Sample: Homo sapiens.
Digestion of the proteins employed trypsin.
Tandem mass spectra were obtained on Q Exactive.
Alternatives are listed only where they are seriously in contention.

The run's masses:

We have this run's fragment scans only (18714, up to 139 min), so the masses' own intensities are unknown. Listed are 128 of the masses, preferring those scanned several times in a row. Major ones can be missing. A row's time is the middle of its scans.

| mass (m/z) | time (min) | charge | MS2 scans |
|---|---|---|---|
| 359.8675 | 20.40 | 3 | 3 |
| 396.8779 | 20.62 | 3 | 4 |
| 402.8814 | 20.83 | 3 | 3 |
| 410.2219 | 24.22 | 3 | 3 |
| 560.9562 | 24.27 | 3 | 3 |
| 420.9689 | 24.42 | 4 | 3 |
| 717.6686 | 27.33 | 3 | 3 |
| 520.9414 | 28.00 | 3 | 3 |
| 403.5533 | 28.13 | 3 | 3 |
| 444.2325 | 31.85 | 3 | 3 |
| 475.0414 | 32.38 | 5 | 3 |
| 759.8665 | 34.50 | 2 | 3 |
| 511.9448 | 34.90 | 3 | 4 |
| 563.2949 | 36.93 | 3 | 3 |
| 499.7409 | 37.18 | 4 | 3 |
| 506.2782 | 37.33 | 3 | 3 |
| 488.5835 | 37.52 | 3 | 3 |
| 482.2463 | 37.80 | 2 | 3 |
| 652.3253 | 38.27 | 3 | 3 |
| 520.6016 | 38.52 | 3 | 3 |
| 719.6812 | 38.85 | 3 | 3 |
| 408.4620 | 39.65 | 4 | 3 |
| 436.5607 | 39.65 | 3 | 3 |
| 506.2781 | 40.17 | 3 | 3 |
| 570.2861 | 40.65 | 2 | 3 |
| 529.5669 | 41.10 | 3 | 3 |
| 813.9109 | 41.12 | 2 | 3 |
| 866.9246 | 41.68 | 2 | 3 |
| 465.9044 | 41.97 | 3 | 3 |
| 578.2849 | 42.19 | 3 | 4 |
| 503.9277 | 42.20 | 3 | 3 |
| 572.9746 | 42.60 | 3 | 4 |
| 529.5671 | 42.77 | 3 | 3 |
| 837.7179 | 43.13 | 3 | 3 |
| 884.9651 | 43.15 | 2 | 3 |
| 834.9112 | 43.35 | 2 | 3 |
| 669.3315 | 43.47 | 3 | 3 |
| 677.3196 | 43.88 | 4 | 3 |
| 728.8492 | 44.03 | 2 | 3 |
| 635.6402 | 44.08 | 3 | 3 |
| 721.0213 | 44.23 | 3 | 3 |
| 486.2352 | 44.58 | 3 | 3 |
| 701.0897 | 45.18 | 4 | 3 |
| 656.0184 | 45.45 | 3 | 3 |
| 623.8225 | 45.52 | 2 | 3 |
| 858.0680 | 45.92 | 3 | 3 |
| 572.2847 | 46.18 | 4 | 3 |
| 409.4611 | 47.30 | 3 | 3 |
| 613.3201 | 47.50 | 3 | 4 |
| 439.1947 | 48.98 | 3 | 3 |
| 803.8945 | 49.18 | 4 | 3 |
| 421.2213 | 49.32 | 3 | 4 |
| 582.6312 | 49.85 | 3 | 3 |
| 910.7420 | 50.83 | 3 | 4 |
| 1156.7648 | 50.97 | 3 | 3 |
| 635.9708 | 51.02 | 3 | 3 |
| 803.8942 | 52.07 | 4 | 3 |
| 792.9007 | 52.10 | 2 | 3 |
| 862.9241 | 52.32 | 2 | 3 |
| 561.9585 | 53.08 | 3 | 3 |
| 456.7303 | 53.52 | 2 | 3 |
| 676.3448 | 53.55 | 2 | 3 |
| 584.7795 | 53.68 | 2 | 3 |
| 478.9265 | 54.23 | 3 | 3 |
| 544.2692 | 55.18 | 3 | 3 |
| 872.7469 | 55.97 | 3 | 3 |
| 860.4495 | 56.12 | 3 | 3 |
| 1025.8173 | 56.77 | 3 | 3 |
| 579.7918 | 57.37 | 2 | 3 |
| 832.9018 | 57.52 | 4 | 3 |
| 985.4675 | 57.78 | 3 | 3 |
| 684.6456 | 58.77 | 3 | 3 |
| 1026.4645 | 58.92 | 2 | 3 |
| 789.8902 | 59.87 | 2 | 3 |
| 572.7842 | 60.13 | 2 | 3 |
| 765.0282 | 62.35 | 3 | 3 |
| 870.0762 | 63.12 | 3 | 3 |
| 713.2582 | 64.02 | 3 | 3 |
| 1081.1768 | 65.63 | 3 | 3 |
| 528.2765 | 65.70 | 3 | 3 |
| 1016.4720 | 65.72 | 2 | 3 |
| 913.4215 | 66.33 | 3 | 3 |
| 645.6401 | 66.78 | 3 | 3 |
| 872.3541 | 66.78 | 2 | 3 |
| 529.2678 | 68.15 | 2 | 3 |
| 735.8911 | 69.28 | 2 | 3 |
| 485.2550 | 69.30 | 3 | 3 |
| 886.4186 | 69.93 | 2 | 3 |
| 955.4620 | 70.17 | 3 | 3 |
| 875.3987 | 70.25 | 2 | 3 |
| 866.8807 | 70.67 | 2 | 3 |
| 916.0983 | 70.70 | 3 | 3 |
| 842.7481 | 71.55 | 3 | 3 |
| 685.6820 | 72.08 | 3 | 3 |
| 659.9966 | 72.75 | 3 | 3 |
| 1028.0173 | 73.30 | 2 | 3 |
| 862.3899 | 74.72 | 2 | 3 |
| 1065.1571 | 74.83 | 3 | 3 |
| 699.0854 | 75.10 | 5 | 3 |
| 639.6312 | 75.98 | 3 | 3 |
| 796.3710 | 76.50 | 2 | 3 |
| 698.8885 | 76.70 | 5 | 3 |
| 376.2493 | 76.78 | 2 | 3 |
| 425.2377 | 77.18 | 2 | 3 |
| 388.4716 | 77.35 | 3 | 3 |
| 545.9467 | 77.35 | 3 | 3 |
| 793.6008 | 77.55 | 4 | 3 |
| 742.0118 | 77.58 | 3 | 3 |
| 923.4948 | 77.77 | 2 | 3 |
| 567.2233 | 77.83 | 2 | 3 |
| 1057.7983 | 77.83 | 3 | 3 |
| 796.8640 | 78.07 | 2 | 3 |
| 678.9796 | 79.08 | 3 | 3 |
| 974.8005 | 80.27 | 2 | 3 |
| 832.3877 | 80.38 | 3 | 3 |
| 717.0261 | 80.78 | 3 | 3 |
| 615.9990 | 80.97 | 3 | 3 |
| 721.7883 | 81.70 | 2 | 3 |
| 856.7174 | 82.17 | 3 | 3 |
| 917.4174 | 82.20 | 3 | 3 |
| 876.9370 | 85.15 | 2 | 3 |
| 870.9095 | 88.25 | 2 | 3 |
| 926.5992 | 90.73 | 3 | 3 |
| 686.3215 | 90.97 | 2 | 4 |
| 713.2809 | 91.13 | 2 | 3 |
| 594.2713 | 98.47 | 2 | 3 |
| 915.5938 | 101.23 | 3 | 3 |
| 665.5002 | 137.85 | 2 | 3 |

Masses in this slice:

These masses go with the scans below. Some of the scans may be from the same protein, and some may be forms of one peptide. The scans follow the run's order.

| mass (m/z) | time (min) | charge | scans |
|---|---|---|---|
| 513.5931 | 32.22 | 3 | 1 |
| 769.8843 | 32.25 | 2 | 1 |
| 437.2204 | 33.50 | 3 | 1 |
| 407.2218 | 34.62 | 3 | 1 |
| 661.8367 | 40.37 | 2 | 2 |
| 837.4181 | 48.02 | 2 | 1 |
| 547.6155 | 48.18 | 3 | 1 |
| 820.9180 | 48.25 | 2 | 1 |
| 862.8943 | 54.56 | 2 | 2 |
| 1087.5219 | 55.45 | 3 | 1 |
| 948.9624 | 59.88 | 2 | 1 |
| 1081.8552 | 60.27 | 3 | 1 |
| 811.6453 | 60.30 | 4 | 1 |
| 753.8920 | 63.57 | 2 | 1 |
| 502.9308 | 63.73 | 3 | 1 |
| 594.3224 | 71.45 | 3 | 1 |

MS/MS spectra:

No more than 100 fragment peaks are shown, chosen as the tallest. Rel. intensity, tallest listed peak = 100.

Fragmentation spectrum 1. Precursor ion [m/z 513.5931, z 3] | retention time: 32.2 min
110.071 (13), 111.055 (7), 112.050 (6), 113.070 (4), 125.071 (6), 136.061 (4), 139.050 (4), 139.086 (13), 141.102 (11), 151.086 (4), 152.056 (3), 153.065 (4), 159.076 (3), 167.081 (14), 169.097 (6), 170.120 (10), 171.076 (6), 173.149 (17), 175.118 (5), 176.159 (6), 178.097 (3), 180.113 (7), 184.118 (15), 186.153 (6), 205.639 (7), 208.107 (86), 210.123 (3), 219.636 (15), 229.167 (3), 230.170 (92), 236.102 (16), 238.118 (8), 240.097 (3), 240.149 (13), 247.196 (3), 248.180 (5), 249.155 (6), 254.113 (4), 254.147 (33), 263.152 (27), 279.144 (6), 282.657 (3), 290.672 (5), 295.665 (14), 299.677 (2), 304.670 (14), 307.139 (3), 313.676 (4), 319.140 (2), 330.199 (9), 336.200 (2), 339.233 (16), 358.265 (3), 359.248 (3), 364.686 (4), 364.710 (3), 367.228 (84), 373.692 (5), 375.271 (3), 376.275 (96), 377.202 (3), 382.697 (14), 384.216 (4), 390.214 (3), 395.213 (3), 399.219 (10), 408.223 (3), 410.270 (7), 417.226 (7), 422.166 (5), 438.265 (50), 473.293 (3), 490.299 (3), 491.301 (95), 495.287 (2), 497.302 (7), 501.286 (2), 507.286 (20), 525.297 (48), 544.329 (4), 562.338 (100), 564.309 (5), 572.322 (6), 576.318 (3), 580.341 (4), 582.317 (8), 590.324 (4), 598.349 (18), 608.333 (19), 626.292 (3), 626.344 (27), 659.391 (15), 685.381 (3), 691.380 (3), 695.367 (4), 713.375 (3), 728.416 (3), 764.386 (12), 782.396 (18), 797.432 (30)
Identified fragments:
ion	m/z
y1 +K(+229.16)	376.275
y2 +D	491.301
y3 +A	562.338
y4 +P	659.391
y4^2	330.199
b1 +(+229.16)-H	367.228
b1^2	184.118
b2 +A	438.265
b2^2	219.636
b3 +S	525.297
b3^2	263.152
b4 +T	626.344
b4^2	313.676
b5 +S	713.375
y1-18	358.265
y1-17	359.248
y2-18	473.293
y3-18	544.329
y5-98	728.416
y5-98^2	364.710
y6-98^2	408.223
b3-18	507.286
b3-18^2	254.147
b4-18	608.333
b4-18^2	304.670
b5-18	695.367
b6-98	782.396
a1	339.233
a2	410.270
a3	497.302
a4	598.349
a5	685.381
PA-28 internal	141.102
AS internal	159.076
PA internal	169.097
imm. H	110.071
cleaved tag	230.170
Leading candidate: (+229.16)-HASTSS(+79.97)PADK(+229.16)
Chance of being right: 98%
Source protein: E3 ubiquitin-protein ligase UBR4 (UBR4, Q5T4S7)

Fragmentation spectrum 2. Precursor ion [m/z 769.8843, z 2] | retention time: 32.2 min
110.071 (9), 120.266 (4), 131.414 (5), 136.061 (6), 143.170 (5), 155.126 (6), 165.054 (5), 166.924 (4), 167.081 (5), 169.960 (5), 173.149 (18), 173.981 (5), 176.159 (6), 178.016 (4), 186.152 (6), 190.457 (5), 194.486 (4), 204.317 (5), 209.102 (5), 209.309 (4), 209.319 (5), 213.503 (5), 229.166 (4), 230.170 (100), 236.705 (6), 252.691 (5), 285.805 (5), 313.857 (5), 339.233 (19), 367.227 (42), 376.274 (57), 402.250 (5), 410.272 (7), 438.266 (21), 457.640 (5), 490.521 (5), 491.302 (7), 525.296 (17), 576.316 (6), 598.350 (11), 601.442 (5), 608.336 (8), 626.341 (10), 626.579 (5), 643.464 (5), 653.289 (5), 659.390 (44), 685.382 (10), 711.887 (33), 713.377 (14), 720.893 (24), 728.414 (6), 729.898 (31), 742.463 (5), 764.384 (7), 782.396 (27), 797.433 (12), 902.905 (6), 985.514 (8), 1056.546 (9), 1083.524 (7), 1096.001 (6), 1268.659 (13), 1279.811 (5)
Same neutral mass as scan 1, at another charge and at about the same time. Recurring here: scan 1's b1, b2, b3, b4, b5, y1, y2 and y4.
Identified fragments:
ion	m/z
y1 +K(+229.16)	376.274
y2 +D	491.302
y4 +PA	659.390
b1 +(+229.16)-H	367.227
b2 +A	438.266
b3 +S	525.296
b4 +T	626.341
b5 +S	713.377
y5-98	728.414
b4-18	608.336
b6-98	782.396
a1	339.233
a2	410.272
a4	598.350
a5	685.382
parent-98^2	720.893
imm. H	110.071
cleaved tag	230.170
Leading candidate: (+229.16)-HASTSS(+79.97)PADK(+229.16)
Chance of being right: 99%
Source protein: E3 ubiquitin-protein ligase UBR4 (UBR4, Q5T4S7)

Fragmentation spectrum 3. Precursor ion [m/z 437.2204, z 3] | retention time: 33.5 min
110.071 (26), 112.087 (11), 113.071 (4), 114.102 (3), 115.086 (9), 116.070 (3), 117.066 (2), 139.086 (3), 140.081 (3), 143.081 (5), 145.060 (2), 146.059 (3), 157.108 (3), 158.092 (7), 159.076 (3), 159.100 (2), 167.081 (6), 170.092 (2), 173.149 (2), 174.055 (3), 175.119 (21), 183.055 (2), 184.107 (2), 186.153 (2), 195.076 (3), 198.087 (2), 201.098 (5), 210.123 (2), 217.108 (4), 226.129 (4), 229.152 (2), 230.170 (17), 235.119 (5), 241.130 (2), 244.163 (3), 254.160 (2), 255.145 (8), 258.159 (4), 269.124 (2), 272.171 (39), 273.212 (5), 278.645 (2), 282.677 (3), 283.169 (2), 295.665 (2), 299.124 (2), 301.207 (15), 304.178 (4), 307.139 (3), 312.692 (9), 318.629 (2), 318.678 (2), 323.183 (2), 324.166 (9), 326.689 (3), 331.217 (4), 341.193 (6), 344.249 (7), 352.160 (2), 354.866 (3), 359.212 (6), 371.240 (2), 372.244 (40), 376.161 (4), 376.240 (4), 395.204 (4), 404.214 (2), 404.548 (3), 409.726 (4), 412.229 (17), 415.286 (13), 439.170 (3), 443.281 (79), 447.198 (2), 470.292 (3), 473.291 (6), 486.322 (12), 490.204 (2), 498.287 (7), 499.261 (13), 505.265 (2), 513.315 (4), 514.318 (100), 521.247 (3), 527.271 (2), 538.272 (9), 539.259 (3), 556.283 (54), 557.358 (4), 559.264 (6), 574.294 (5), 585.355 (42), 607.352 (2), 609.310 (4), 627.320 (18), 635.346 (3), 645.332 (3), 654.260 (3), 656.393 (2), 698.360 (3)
Identified fragments:
ion	m/z
y1 +R	175.119
y2 +P	272.171
y5^2 +SGT(+79.97)	299.124
y6 +G	654.260
b1 +(+229.16)-A	301.207
b2 +A	372.244
b3 +A	443.281
b4 +A	514.318
b5 +A	585.355
b6 +A	656.393
y1-18	157.108
y1-17	158.092
y2-18	254.160
y2-17	255.145
y4-98	412.229
y5-98	499.261
y6-98	556.283
y6-98^2	278.645
y6-18^2	318.629
y7-98	627.320
y8-98	698.360
a1	273.212
a2	344.249
a3	415.286
a4	486.322
a5	557.358
AA-28 internal	115.086
GS-28 internal	117.066
AA internal	143.081
GS internal	145.060
imm. R-17	112.087
cleaved tag	230.170
Leading candidate: (+229.16)-AAAAAAGSGT(+79.97)PR
Chance of being right: 95%
Source protein: DNA polymerase epsilon subunit 4 (POLE4, Q9NR33)

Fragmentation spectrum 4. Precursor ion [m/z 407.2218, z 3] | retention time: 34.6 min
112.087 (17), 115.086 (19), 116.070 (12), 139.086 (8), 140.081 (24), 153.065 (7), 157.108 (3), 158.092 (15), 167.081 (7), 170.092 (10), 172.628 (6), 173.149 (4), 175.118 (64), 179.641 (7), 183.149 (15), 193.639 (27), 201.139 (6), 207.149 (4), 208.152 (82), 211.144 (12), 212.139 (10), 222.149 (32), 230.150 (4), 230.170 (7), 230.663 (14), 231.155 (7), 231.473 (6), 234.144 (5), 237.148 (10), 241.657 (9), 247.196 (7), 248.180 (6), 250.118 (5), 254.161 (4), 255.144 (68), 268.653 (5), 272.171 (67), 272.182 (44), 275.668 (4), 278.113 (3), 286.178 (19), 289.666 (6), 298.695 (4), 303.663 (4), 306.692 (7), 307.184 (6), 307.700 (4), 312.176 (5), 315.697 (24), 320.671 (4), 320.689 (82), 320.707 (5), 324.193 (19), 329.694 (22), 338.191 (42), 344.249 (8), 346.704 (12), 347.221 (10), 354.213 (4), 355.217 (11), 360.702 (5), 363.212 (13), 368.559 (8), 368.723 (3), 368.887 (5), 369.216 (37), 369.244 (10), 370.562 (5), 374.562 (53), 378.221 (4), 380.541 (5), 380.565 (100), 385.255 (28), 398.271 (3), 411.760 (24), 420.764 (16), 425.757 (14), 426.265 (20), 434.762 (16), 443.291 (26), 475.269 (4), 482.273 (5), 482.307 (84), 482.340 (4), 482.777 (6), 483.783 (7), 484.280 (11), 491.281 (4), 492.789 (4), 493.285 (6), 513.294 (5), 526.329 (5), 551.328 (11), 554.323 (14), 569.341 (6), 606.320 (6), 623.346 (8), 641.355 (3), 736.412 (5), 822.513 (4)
Identified fragments:
ion	m/z
y1 +R	175.118
y2 +P	272.171
y3 +L	385.255
y4 +P	482.307
y4^2	241.657
b1^2 +(+229.16)-R	193.639
b2 +G	443.291
b2^2	222.149
b3^2 +Q	286.178
y1-18	157.108
y1-17	158.092
y2-18	254.161
y2-17	255.144
y5-98	551.328
y7-98	736.412
b2-17	426.265
b3-17	554.323
b4-98^2	320.689
b5-98^2	369.216
b6-98^2	425.757
parent-98^3	374.562
PL-28 internal	183.149
PL internal	211.144
imm. R-17	112.087
cleaved tag	230.170
Leading candidate: (+229.16)-RGQS(+79.97)PLPR
Chance of being right: 95%
Source protein: U6 snRNA phosphodiesterase 1 (USB1, Q9BQ65)

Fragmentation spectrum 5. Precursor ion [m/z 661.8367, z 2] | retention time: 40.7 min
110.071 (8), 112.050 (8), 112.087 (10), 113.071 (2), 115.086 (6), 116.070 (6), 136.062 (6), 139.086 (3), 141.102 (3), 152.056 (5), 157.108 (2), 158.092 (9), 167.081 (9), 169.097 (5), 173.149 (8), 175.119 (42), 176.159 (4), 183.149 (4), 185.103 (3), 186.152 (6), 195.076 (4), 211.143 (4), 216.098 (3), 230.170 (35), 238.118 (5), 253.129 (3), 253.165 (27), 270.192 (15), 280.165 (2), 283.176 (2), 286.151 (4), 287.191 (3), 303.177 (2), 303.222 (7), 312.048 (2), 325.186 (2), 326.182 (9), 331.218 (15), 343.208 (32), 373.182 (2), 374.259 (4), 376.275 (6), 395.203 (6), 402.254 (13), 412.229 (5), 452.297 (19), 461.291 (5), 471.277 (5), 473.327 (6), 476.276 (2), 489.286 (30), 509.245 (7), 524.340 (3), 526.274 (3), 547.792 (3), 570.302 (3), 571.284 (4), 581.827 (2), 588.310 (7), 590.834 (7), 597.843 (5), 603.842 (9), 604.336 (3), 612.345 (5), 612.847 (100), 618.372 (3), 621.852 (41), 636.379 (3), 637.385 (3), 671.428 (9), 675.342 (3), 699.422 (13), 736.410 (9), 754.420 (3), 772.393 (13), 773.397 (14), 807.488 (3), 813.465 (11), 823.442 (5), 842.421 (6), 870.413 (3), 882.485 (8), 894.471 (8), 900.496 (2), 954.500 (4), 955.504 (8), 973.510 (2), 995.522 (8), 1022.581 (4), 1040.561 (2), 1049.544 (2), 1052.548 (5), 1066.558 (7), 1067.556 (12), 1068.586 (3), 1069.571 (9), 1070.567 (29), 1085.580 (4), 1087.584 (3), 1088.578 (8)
Identified fragments:
ion	m/z
y1 +R	175.119
y3 +PA	343.208
b1 +(+229.16)-T	331.218
b2 +A	402.254
b3 +S	489.286
b5 +PI	699.422
b6 +N	813.465
y1-18	157.108
y1-17	158.092
y3-17	326.182
y4-98	412.229
y5-98	526.274
y7-98	736.410
y8-98	823.442
y9-98	894.471
b3-18	471.277
b7-98	882.485
a1	303.222
a2	374.259
a3	461.291
a5	671.428
parent-98^2	612.847
PIN internal	325.186
imm. R-17	112.087
cleaved tag	230.170
Leading candidate: (+229.16)-TASPINS(+79.97)PAR
Chance of being right: 99%
Source protein: Fibronectin type III and SPRY domain-containing protein 1 (FSD1, Q9BTV5)

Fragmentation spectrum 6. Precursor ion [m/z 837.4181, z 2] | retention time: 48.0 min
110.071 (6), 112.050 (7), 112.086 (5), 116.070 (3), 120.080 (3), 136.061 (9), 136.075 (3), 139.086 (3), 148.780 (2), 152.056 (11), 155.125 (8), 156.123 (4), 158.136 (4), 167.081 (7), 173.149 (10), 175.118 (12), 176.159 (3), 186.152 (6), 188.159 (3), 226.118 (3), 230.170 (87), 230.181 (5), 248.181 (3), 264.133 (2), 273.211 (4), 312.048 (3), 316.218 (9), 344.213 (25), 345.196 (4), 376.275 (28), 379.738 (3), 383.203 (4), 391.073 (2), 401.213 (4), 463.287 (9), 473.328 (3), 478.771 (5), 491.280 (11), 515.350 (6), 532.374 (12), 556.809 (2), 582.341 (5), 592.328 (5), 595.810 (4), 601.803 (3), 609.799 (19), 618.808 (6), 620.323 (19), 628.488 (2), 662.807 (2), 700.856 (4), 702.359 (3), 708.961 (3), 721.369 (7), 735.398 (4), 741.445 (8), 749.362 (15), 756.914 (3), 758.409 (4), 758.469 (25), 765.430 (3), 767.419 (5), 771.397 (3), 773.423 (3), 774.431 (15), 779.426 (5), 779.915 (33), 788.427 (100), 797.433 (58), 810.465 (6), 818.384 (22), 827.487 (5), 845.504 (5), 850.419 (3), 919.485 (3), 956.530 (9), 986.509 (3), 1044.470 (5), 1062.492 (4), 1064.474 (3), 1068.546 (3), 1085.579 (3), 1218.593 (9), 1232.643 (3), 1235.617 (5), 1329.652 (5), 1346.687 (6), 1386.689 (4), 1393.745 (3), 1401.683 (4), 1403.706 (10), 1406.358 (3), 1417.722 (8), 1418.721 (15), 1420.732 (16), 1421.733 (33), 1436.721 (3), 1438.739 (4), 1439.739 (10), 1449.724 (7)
Identified fragments:
ion	m/z
y1 +K(+229.16)	376.275
y2 +R	532.374
y4 +PE	758.469
y4^2	379.738
b1 +(+229.16)-N	344.213
b2 +F	491.280
b3 +E	620.323
b4 +E	749.362
y2-17	515.350
y4-17	741.445
y5-98	827.487
y6-98	956.530
y6-98^2	478.771
y7-98	1085.579
y8-98	1232.643
b5-98	818.384
b7-98	1044.470
a1	316.218
a2	463.287
a3	592.328
a4	721.369
parent-98^2	788.427
PER internal	383.203
imm. R-17	112.086
imm. F	120.080
cleaved tag	230.170
Leading candidate: (+229.16)-NFEES(+79.97)PERK(+229.16)
Chance of being right: 99%
Source protein: Protein lin-54 homolog (LIN54, Q6MZP7)

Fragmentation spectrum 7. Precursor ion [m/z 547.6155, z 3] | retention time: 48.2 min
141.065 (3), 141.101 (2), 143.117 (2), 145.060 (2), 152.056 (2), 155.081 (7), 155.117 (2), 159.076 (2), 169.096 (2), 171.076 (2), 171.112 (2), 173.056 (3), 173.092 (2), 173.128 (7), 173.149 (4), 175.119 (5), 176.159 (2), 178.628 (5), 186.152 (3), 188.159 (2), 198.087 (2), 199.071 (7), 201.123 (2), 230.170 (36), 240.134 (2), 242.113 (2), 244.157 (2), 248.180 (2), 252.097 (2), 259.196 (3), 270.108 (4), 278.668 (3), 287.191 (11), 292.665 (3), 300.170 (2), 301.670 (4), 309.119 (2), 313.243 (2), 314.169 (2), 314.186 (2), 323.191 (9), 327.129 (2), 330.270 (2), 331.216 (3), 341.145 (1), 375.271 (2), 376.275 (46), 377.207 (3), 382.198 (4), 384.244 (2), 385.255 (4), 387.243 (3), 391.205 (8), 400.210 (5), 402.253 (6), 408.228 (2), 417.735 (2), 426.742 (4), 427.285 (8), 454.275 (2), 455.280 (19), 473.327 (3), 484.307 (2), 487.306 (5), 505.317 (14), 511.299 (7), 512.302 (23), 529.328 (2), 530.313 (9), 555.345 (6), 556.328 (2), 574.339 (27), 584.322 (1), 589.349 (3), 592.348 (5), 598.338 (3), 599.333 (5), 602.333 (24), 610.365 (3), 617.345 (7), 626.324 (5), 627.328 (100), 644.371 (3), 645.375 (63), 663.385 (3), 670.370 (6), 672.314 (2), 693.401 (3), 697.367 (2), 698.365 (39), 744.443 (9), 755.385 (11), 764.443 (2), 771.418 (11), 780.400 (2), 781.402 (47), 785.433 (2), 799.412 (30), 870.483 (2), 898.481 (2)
Identified fragments:
ion	m/z
y1 +K(+229.16)	376.275
y2 +E	505.317
y3 +S(+79.97)	672.314
b1 +(+229.16)-G	287.191
b2 +P	384.244
b3 +A	455.280
b4 +G	512.302
b5 +D	627.328
b6 +A	698.365
b7 +T	799.412
b8 +V	898.481
y2-18	487.306
y2-18^2	244.157
y3-98	574.339
y4-98	645.375
y4-98^2	323.191
y5-98	744.443
b7-18	781.402
a1	259.196
a3	427.285
a4	484.307
a5	599.333
a6	670.370
a7	771.418
a8	870.483
PA-28 internal	141.101
VA-28 internal	143.117
GD-28 internal	145.060
AT-18 internal	155.081
PA internal	169.096
VA internal	171.112
GD internal	173.056
AT internal	173.092
TV-28 internal	173.128
TV internal	201.123
PAGD internal	341.145
cleaved tag	230.170
Leading candidate: (+229.16)-GPAGDATVAS(+79.97)EK(+229.16)
Chance of being right: 99%
Source protein: Neutral amino acid transporter B(0) (SLC1A5, Q15758)

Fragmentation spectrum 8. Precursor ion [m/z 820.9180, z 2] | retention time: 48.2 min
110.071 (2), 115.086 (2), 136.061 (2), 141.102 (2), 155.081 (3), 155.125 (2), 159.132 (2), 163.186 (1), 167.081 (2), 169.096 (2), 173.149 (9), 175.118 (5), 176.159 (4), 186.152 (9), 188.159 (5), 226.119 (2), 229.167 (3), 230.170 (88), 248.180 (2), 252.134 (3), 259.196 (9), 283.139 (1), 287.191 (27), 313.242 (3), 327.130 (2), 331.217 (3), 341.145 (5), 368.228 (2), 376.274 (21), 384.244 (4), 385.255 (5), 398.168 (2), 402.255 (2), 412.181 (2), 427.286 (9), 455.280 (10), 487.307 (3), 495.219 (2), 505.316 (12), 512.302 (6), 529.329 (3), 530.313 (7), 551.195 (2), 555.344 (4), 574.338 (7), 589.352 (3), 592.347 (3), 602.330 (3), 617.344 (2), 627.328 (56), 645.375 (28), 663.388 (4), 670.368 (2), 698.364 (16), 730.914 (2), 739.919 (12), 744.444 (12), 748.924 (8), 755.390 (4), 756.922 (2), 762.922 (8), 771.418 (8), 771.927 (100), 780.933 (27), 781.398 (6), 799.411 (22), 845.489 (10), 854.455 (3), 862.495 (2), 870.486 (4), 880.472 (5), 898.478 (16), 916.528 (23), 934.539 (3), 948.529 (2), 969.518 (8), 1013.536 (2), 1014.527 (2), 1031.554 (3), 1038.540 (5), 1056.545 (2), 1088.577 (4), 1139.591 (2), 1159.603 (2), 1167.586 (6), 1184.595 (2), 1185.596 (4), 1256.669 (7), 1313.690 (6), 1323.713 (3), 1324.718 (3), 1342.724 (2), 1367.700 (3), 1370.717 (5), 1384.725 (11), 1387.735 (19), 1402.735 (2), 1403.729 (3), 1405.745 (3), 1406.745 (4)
The same neutral mass as scan 7, at another charge and at about the same time. Recurring here: scan 7's b3, b4, b5, b6, b7, b8, y1 and y2.
Identified fragments:
ion	m/z
y1 +K(+229.16)	376.274
y2 +E	505.316
b1 +(+229.16)-G	287.191
b2 +P	384.244
b3 +A	455.280
b4 +G	512.302
b5 +D	627.328
b6 +A	698.364
b7 +T	799.411
b8 +V	898.478
b9 +A	969.518
y2-18	487.307
y3-98	574.338
y4-98	645.375
y5-98	744.444
y6-98	845.489
y7-98	916.528
y8-98	1031.554
y9-98	1088.577
y10-98	1159.603
y11-98	1256.669
b7-18	781.398
b8-18	880.472
b10-98	1038.540
b11-98	1167.586
a1	259.196
a3	427.286
a6	670.368
a7	771.418
a8	870.486
parent-98^2	771.927
PA-28 internal	141.102
PA internal	169.096
PAG internal	226.119
PAGD internal	341.145
PAGDA internal	412.181
cleaved tag	230.170
Leading candidate: (+229.16)-GPAGDATVAS(+79.97)EK(+229.16)
Chance of being right: 99%
Source protein: Neutral amino acid transporter B(0) (SLC1A5, Q15758)

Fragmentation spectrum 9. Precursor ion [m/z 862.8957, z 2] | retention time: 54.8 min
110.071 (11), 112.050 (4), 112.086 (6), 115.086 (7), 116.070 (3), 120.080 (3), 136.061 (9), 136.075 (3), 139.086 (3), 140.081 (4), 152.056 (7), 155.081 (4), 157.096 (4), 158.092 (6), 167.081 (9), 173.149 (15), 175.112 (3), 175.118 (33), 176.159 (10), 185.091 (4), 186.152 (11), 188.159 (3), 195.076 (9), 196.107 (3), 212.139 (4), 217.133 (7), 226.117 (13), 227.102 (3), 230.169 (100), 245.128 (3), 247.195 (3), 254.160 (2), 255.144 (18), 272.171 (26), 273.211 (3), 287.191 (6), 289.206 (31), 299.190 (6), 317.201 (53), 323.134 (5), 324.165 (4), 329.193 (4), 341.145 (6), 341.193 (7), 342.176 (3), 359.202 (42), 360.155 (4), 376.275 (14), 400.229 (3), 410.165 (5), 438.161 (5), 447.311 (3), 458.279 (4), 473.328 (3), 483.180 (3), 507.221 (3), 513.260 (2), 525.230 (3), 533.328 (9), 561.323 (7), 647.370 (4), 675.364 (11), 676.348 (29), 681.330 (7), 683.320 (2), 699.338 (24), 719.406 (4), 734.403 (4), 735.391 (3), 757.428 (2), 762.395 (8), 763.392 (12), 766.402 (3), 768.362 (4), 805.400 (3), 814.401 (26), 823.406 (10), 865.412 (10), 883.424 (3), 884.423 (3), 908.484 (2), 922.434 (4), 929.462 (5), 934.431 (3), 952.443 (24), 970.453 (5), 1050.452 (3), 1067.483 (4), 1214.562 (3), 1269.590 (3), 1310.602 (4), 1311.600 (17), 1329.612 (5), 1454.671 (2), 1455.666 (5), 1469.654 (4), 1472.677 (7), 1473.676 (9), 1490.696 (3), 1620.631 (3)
Identified fragments:
ion	m/z
y1 +R	175.118
y2 +P	272.171
y3 +S	359.202
y6 +PQD	699.338
b1 +(+229.16)-S	317.201
b3 +PF	561.323
b4 +N	675.364
b5 +S	762.395
y1-17	158.092
y2-18	254.160
y2-17	255.144
y3-18	341.193
y3-17	342.176
y6-18	681.330
y7-98	768.362
y8-98	865.412
y9-98	952.443
y12-98	1310.602
a1	289.206
a3	533.328
a4	647.370
a5	734.403
PQD internal	341.145
PQDSP internal	525.230
imm. R-17	112.086
imm. F	120.080
cleaved tag	230.169
Leading candidate: (+229.16)-SPFNSPS(+79.97)PQDSPR
Chance of being right: 95%
Source protein: Nuclear factor 1 C-type (NFIC, P08651)

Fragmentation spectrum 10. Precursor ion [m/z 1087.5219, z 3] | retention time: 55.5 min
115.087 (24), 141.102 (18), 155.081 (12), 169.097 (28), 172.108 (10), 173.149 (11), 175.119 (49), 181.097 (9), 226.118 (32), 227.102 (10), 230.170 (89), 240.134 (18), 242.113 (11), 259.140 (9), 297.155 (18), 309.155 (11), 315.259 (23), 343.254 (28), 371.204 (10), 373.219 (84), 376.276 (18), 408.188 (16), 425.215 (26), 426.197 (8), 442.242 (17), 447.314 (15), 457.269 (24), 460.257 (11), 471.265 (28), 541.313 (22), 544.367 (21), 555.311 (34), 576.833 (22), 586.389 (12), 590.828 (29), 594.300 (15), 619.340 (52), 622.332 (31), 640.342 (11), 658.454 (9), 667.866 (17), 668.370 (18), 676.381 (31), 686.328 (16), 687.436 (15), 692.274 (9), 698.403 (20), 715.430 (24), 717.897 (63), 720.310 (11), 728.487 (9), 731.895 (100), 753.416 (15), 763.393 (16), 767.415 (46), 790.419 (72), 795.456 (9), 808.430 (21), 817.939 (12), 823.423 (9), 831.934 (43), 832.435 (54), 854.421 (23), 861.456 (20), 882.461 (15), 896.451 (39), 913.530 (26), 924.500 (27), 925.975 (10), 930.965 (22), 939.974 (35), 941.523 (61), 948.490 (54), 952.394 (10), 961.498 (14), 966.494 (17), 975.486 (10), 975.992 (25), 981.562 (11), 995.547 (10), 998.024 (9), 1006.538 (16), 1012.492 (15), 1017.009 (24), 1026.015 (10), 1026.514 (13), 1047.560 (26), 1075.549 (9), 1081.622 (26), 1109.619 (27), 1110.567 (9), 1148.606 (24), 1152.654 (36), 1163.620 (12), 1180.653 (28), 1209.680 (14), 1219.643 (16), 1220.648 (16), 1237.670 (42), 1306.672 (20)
Identified fragments:
ion	m/z
y1 +R	175.119
y3 +PT	373.219
y8	952.394
b1 +(+229.16)-I	343.254
b3 +SR	586.389
b4 +E	715.430
b6 +PE	941.523
b6^2	471.265
b8 +PA	1109.619
b8^2	555.311
b9 +A	1180.653
b9^2	590.828
b10 +G	1237.670
b10^2	619.340
b11^2 +P	667.866
b12^2 +Q	731.895
b13^2 +A	767.415
b14^2 +E	831.934
b15^2 +E	896.451
b16^2 +S	939.974
b17^2 +A	975.486
b18^2 +T	1026.015
b19^2 +V	1075.549
y2-17	259.140
y4-98	442.242
y6-98	686.328
y6-64	720.310
y8-98	854.421
y10-98	1012.492
b4-17	698.403
b5-17	795.456
b6-17	924.500
b9-17	1163.620
b10-17	1220.648
b14-17^2	823.423
b16-18^2	930.965
b17-18^2	966.494
b18-18^2	1017.009
a1	315.259
a4	687.436
a6	913.530
a8	1081.622
a9	1152.654
a10	1209.680
PA-28 internal	141.102
GP internal	155.081
PA internal	169.097
PQ internal	226.118
EP internal	227.102
PAA internal	240.134
PQA internal	297.155
PQAE internal	426.197
cleaved tag	230.170
b11^2+i	668.370
b14^2+i	832.435
b17^2+i	975.992
b18^2+i	1026.514
Leading candidate: (+229.16)-ISREPEPAAGPQAEESATVSAPAPM(+15.99)S(+79.97)PTR with an M+1 precursor
Chance of being right: 99%
Source protein: Sodium channel modifier 1 (SCNM1, Q9BWG6)

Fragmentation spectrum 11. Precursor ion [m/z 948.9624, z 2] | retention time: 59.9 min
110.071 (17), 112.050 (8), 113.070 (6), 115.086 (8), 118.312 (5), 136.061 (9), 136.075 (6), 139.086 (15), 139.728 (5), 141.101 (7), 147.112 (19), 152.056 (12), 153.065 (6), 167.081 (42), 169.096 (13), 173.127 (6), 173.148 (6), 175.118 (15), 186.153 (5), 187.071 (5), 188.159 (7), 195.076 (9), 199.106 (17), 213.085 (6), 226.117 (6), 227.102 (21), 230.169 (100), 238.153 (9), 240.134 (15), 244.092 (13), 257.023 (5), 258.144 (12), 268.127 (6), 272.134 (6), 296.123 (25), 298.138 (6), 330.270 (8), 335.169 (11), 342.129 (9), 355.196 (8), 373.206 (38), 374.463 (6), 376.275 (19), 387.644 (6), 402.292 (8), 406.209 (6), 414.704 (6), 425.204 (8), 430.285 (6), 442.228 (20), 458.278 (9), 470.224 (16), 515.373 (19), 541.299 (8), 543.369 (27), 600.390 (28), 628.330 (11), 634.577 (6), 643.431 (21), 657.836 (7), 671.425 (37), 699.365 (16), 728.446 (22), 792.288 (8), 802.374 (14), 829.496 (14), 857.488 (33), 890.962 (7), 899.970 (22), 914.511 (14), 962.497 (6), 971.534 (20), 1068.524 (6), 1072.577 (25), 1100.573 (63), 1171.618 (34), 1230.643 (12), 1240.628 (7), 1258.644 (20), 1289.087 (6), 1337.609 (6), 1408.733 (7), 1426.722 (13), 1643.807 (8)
Identified fragments: no ion series assigned
Leading candidate: no peptide assigned

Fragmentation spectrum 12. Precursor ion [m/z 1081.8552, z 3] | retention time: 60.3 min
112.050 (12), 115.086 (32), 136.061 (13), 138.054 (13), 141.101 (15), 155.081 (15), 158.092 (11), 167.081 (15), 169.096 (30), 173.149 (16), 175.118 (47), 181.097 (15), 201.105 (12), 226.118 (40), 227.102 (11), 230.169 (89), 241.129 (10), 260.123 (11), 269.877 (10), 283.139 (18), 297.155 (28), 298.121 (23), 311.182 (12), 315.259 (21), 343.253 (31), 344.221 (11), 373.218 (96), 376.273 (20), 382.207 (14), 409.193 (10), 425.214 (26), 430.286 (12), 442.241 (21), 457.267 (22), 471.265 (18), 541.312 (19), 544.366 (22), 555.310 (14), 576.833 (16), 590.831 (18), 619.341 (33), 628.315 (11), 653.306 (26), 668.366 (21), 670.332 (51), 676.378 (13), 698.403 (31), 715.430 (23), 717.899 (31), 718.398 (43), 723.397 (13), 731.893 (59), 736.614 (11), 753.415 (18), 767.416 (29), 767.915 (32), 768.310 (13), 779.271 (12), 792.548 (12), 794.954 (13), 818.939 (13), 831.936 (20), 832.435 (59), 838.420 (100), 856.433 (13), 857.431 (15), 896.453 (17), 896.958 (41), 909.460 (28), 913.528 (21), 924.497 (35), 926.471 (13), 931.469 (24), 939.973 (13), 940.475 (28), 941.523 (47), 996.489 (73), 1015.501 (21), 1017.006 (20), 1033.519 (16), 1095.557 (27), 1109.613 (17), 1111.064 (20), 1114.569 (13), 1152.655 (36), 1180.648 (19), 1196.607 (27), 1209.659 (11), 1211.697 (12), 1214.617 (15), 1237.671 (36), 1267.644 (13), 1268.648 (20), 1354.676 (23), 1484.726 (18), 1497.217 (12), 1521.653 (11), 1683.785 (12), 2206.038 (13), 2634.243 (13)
Identified fragments:
ion	m/z
y1 +R	175.118
y3 +PT	373.218
y6 +PMS(+79.97)	768.310
b1 +(+229.16)-I	343.253
b2 +S	430.286
b4 +RE	715.430
b6 +PE	941.523
b6^2	471.265
b8 +PA	1109.613
b8^2	555.310
b9 +A	1180.648
b9^2	590.831
b10 +G	1237.671
b10^2	619.341
b12^2 +PQ	731.893
b13^2 +A	767.416
b14^2 +E	831.936
b15^2 +E	896.453
b16^2 +S	939.973
y1-17	158.092
y4-98	442.241
y6-98	670.332
y8-98	838.420
y9-98	909.460
y10-98	996.489
y11-98	1095.557
y12-98	1196.607
y13-98	1267.644
y14-98	1354.676
y17-98	1683.785
b4-17	698.403
b6-17	924.497
b18-18^2	1017.006
a1	315.259
a6	913.528
a9	1152.655
PA-28 internal	141.101
GP internal	155.081
PA internal	169.096
PQ internal	226.118
EP internal	227.102
SAT internal	260.123
GPQ internal	283.139
PQA internal	297.155
cleaved tag	230.169
b13^2+i	767.915
b16^2+i	940.475
Leading candidate: (+229.16)-ISREPEPAAGPQAEESATVSAPAPMS(+79.97)PTR
Chance of being right: 99%
Source protein: Sodium channel modifier 1 (SCNM1, Q9BWG6)

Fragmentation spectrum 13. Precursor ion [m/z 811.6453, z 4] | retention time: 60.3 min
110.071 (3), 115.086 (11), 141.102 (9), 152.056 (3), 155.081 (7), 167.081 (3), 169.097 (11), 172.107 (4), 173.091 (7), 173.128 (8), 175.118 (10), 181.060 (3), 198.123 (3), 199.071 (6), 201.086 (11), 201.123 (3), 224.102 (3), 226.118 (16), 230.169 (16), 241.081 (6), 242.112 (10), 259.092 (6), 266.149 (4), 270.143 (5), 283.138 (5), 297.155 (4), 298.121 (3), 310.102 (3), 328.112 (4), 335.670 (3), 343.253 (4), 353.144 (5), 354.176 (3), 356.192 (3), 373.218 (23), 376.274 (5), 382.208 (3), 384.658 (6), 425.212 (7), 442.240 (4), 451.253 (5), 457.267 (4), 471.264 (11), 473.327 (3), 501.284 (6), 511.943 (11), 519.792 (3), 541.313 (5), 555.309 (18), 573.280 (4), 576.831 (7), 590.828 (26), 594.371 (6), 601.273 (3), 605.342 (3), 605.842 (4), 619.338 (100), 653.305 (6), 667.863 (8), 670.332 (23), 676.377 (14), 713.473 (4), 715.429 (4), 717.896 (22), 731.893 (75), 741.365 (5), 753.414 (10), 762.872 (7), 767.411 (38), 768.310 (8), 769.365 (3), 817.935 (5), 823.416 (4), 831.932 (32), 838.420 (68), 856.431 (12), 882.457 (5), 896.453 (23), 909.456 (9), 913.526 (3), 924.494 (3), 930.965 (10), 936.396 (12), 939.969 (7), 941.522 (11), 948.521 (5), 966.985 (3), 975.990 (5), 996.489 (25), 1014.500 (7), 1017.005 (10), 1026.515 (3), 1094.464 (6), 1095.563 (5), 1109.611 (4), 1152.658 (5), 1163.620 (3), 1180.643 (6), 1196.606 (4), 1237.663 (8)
Same neutral mass as scan 12, at another charge and at about the same time. Recurring here: scan 12's b12^2, b13^2, b14^2, b15^2, b16^2, y1, y3 and y6.
Identified fragments:
ion	m/z
y1 +R	175.118
y3 +PT	373.218
y6 +PMS(+79.97)	768.310
y6^2	384.658
y8 +PA	936.396
y10 +SA	1094.464
b1 +(+229.16)-I	343.253
b4 +SRE	715.429
b6 +PE	941.522
b6^2	471.264
b7^2 +P	519.792
b8 +A	1109.611
b8^2	555.309
b9 +A	1180.643
b9^2	590.828
b10 +G	1237.663
b10^2	619.338
b11^2 +P	667.863
b12^2 +Q	731.893
b13^2 +A	767.411
b14^2 +E	831.932
b15^2 +E	896.453
b16^2 +S	939.969
y3-17	356.192
y4-98	442.240
y5-98	573.280
y6-98	670.332
y6-98^2	335.670
y7-98	741.365
y8-98	838.420
y9-98	909.456
y10-98	996.489
y11-98	1095.563
y12-98	1196.606
b6-17	924.494
b9-17	1163.620
b14-17^2	823.416
b16-18^2	930.965
b18-18^2	1017.005
a6	913.526
a9	1152.658
PA-28 internal	141.102
GP internal	155.081
PA internal	169.097
AT internal	173.091
TV-28 internal	173.128
PQ-28 internal	198.123
AE internal	201.086
TV internal	201.123
PQ internal	226.118
EE-18 internal	241.081
EE internal	259.092
PAP internal	266.149
GPQ internal	283.138
PQA internal	297.155
AGPQ internal	354.176
cleaved tag	230.169
Leading candidate: (+229.16)-ISREPEPAAGPQAEESATVSAPAPMS(+79.97)PTR
Chance of being right: 99%
Source protein: Sodium channel modifier 1 (SCNM1, Q9BWG6)

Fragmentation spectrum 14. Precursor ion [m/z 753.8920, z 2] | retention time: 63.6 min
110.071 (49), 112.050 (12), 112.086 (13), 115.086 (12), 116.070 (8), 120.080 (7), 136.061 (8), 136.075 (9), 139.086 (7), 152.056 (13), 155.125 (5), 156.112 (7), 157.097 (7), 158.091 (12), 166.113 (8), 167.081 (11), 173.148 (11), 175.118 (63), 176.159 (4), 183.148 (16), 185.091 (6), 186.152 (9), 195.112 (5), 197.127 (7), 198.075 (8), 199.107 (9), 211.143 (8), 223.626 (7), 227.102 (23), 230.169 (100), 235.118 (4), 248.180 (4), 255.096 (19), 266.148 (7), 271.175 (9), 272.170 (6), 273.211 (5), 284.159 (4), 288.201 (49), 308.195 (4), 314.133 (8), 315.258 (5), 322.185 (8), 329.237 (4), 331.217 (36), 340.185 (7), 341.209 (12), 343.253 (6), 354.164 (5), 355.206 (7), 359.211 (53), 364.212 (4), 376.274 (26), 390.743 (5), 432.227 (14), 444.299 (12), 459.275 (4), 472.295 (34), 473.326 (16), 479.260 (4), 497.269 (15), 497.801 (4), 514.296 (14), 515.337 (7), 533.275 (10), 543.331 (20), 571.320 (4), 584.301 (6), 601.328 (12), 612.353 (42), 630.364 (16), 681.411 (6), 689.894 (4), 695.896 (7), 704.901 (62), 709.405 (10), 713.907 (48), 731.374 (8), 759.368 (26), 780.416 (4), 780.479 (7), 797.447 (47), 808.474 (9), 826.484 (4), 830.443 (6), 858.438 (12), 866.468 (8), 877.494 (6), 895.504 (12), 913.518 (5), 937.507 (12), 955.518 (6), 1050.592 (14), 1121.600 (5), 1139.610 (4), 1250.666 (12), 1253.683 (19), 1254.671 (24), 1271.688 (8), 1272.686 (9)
Identified fragments:
ion	m/z
y1 +R	175.118
y2 +L	288.201
y4 +PE	514.296
y5 +S	601.328
y7 +PV	797.447
b1 +(+229.16)-E	359.211
b2 +L	472.295
b3 +A	543.331
y1-17	158.091
y2-17	271.175
y4-17	497.269
y5-17	584.301
y7-17	780.416
y8-98	866.468
y9-98	937.507
y10-98	1050.592
b4-98	612.353
b5-98	709.405
b6-98	808.474
b7-98	895.504
b9-98	1121.600
a1	331.217
a2	444.299
a3	515.337
parent-98^2	704.901
SP-28 internal	157.097
SP-18 internal	167.081
SP internal	185.091
PV internal	197.127
PE-28 internal	199.107
PE internal	227.102
PVS-18 internal	266.148
PVS internal	284.159
SPE internal	314.133
PEL internal	340.185
imm. R-17	112.086
cleaved tag	230.169
Leading candidate: (+229.16)-ELAS(+79.97)PVSPELR
Chance of being right: 99%
Source protein: E3 ubiquitin-protein ligase UBR4 (UBR4, Q5T4S7)

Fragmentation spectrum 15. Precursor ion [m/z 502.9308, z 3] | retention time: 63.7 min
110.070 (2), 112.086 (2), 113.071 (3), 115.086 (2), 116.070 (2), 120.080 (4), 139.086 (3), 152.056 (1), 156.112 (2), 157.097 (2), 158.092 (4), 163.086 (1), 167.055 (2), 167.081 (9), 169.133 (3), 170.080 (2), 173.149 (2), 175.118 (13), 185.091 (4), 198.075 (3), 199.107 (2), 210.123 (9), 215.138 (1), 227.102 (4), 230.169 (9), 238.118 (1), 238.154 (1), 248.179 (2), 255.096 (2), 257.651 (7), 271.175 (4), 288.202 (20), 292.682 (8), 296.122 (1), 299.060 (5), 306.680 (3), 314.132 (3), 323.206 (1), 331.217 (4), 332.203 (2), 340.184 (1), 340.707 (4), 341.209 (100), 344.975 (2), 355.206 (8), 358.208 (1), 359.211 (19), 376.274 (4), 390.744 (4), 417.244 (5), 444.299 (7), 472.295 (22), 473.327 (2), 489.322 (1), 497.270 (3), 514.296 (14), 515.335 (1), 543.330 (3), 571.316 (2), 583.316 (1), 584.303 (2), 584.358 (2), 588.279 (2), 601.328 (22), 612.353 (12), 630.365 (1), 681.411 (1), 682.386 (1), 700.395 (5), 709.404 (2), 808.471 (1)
The same neutral mass as scan 14, at another charge and at about the same time. The peaks in common include that scan's b1, b2, b3, y1, y2, y4 and y5.
Identified fragments:
ion	m/z
y1 +R	175.118
y2 +L	288.202
y3 +E	417.244
y4 +P	514.296
y4^2	257.651
y5 +S	601.328
y6 +V	700.395
b1 +(+229.16)-E	359.211
b2 +L	472.295
b3 +A	543.330
y1-17	158.092
y2-17	271.175
y4-17	497.270
y5-18	583.316
y5-17	584.303
y6-18	682.386
b4-98	612.353
b5-98	709.404
b6-98	808.471
a1	331.217
a2	444.299
a3	515.335
SP-28 internal	157.097
SP-18 internal	167.081
SP internal	185.091
PE-28 internal	199.107
PE internal	227.102
SPE-18 internal	296.122
SPE internal	314.132
PEL internal	340.184
imm. R-17	112.086
cleaved tag	230.169
Leading candidate: (+229.16)-ELAS(+79.97)PVSPELR
Chance of being right: 99%
Source protein: E3 ubiquitin-protein ligase UBR4 (UBR4, Q5T4S7)

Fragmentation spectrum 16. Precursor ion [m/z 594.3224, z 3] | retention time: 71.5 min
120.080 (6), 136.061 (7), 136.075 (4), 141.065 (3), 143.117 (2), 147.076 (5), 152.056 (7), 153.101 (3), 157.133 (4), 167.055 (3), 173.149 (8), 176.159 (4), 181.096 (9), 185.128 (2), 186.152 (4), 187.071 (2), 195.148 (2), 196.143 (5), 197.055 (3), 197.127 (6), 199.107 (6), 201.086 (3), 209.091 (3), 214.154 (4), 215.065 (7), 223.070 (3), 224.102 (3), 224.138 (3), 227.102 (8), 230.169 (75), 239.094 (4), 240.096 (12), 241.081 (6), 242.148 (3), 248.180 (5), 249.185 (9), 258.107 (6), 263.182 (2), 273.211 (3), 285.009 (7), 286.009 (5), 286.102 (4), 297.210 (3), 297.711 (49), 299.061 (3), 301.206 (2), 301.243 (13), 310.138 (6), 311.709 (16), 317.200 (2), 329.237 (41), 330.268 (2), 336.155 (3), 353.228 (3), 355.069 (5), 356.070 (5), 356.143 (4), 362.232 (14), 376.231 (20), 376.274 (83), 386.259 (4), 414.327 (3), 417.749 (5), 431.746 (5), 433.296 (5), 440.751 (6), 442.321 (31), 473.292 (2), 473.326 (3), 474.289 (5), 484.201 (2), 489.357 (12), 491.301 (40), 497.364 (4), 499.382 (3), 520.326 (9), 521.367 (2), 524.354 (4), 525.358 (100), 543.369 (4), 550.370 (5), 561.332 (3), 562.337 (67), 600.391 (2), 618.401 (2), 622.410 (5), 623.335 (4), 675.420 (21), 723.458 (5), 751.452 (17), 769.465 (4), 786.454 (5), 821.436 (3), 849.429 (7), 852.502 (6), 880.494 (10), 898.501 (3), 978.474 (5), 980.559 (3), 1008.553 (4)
Identified fragments:
ion	m/z
y1 +K(+229.16)	376.274
y2 +D	491.301
y3 +A	562.337
y4 +L	675.420
b1 +(+229.16)-V	329.237
b2 +L	442.321
b3 +T(+79.97)	623.335
b5 +PE	849.429
b6 +E	978.474
y2-18	473.292
y5-17	786.454
b3-98	525.358
b4-98	622.410
b5-98	751.452
b6-98	880.494
b7-98	1008.553
a1	301.243
a2	414.327
a5	821.436
LA-28 internal	157.133
LA internal	185.128
AD internal	187.071
PE-28 internal	199.107
PE-18 internal	209.091
QL-28 internal	214.154
PE internal	227.102
EQ-18 internal	240.096
QL internal	242.148
EQ internal	258.107
PEE internal	356.143
PEEQ internal	484.201
cleaved tag	230.169
Leading candidate: (+229.16)-VLT(+79.97)PEEQLADK(+229.16)
Chance of being right: 99%
Source protein: Eukaryotic translation initiation factor 3 subunit J (EIF3J, O75822)

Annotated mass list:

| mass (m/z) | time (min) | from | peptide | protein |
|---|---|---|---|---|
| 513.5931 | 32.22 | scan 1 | (+229.16)-HASTSS(+79.97)PADK(+229.16) | UBR4 |
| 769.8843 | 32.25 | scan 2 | (+229.16)-HASTSS(+79.97)PADK(+229.16) | UBR4 |
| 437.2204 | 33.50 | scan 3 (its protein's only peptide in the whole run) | (+229.16)-AAAAAAGSGT(+79.97)PR | POLE4 (rests on one peptide) |
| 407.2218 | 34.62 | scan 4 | (+229.16)-RGQS(+79.97)PLPR | USB1 |
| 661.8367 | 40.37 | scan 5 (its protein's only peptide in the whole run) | (+229.16)-TASPINS(+79.97)PAR | FSD1 (rests on one peptide) |
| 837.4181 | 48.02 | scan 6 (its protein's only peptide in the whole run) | (+229.16)-NFEES(+79.97)PERK(+229.16) | LIN54 (rests on one peptide) |
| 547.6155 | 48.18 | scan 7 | (+229.16)-GPAGDATVAS(+79.97)EK(+229.16) | SLC1A5 |
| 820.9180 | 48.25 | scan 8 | (+229.16)-GPAGDATVAS(+79.97)EK(+229.16) | SLC1A5 |
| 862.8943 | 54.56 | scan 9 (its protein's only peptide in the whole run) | (+229.16)-SPFNSPS(+79.97)PQDSPR | NFIC (rests on one peptide) |
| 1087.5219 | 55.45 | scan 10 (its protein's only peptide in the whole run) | (+229.16)-ISREPEPAAGPQAEESATVSAPAPM(+15.99)S(+79.97)PTR with an M+1 precursor | SCNM1 (rests on one peptide) |
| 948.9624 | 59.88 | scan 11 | unknown | - |
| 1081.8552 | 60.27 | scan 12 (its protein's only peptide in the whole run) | (+229.16)-ISREPEPAAGPQAEESATVSAPAPMS(+79.97)PTR | SCNM1 (rests on one peptide) |
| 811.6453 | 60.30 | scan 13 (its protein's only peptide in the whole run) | (+229.16)-ISREPEPAAGPQAEESATVSAPAPMS(+79.97)PTR | SCNM1 (rests on one peptide) |
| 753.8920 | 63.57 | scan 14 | (+229.16)-ELAS(+79.97)PVSPELR | UBR4 |
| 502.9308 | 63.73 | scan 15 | (+229.16)-ELAS(+79.97)PVSPELR | UBR4 |
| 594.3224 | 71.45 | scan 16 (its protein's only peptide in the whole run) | (+229.16)-VLT(+79.97)PEEQLADK(+229.16) | EIF3J (rests on one peptide) |

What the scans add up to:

- Scans 1, 2, 14 and 15: 2 peptides of E3 ubiquitin-protein ligase UBR4 (UBR4, Q5T4S7). These scans cover residues 175-185 and 1758-1767 of its 5183 residues.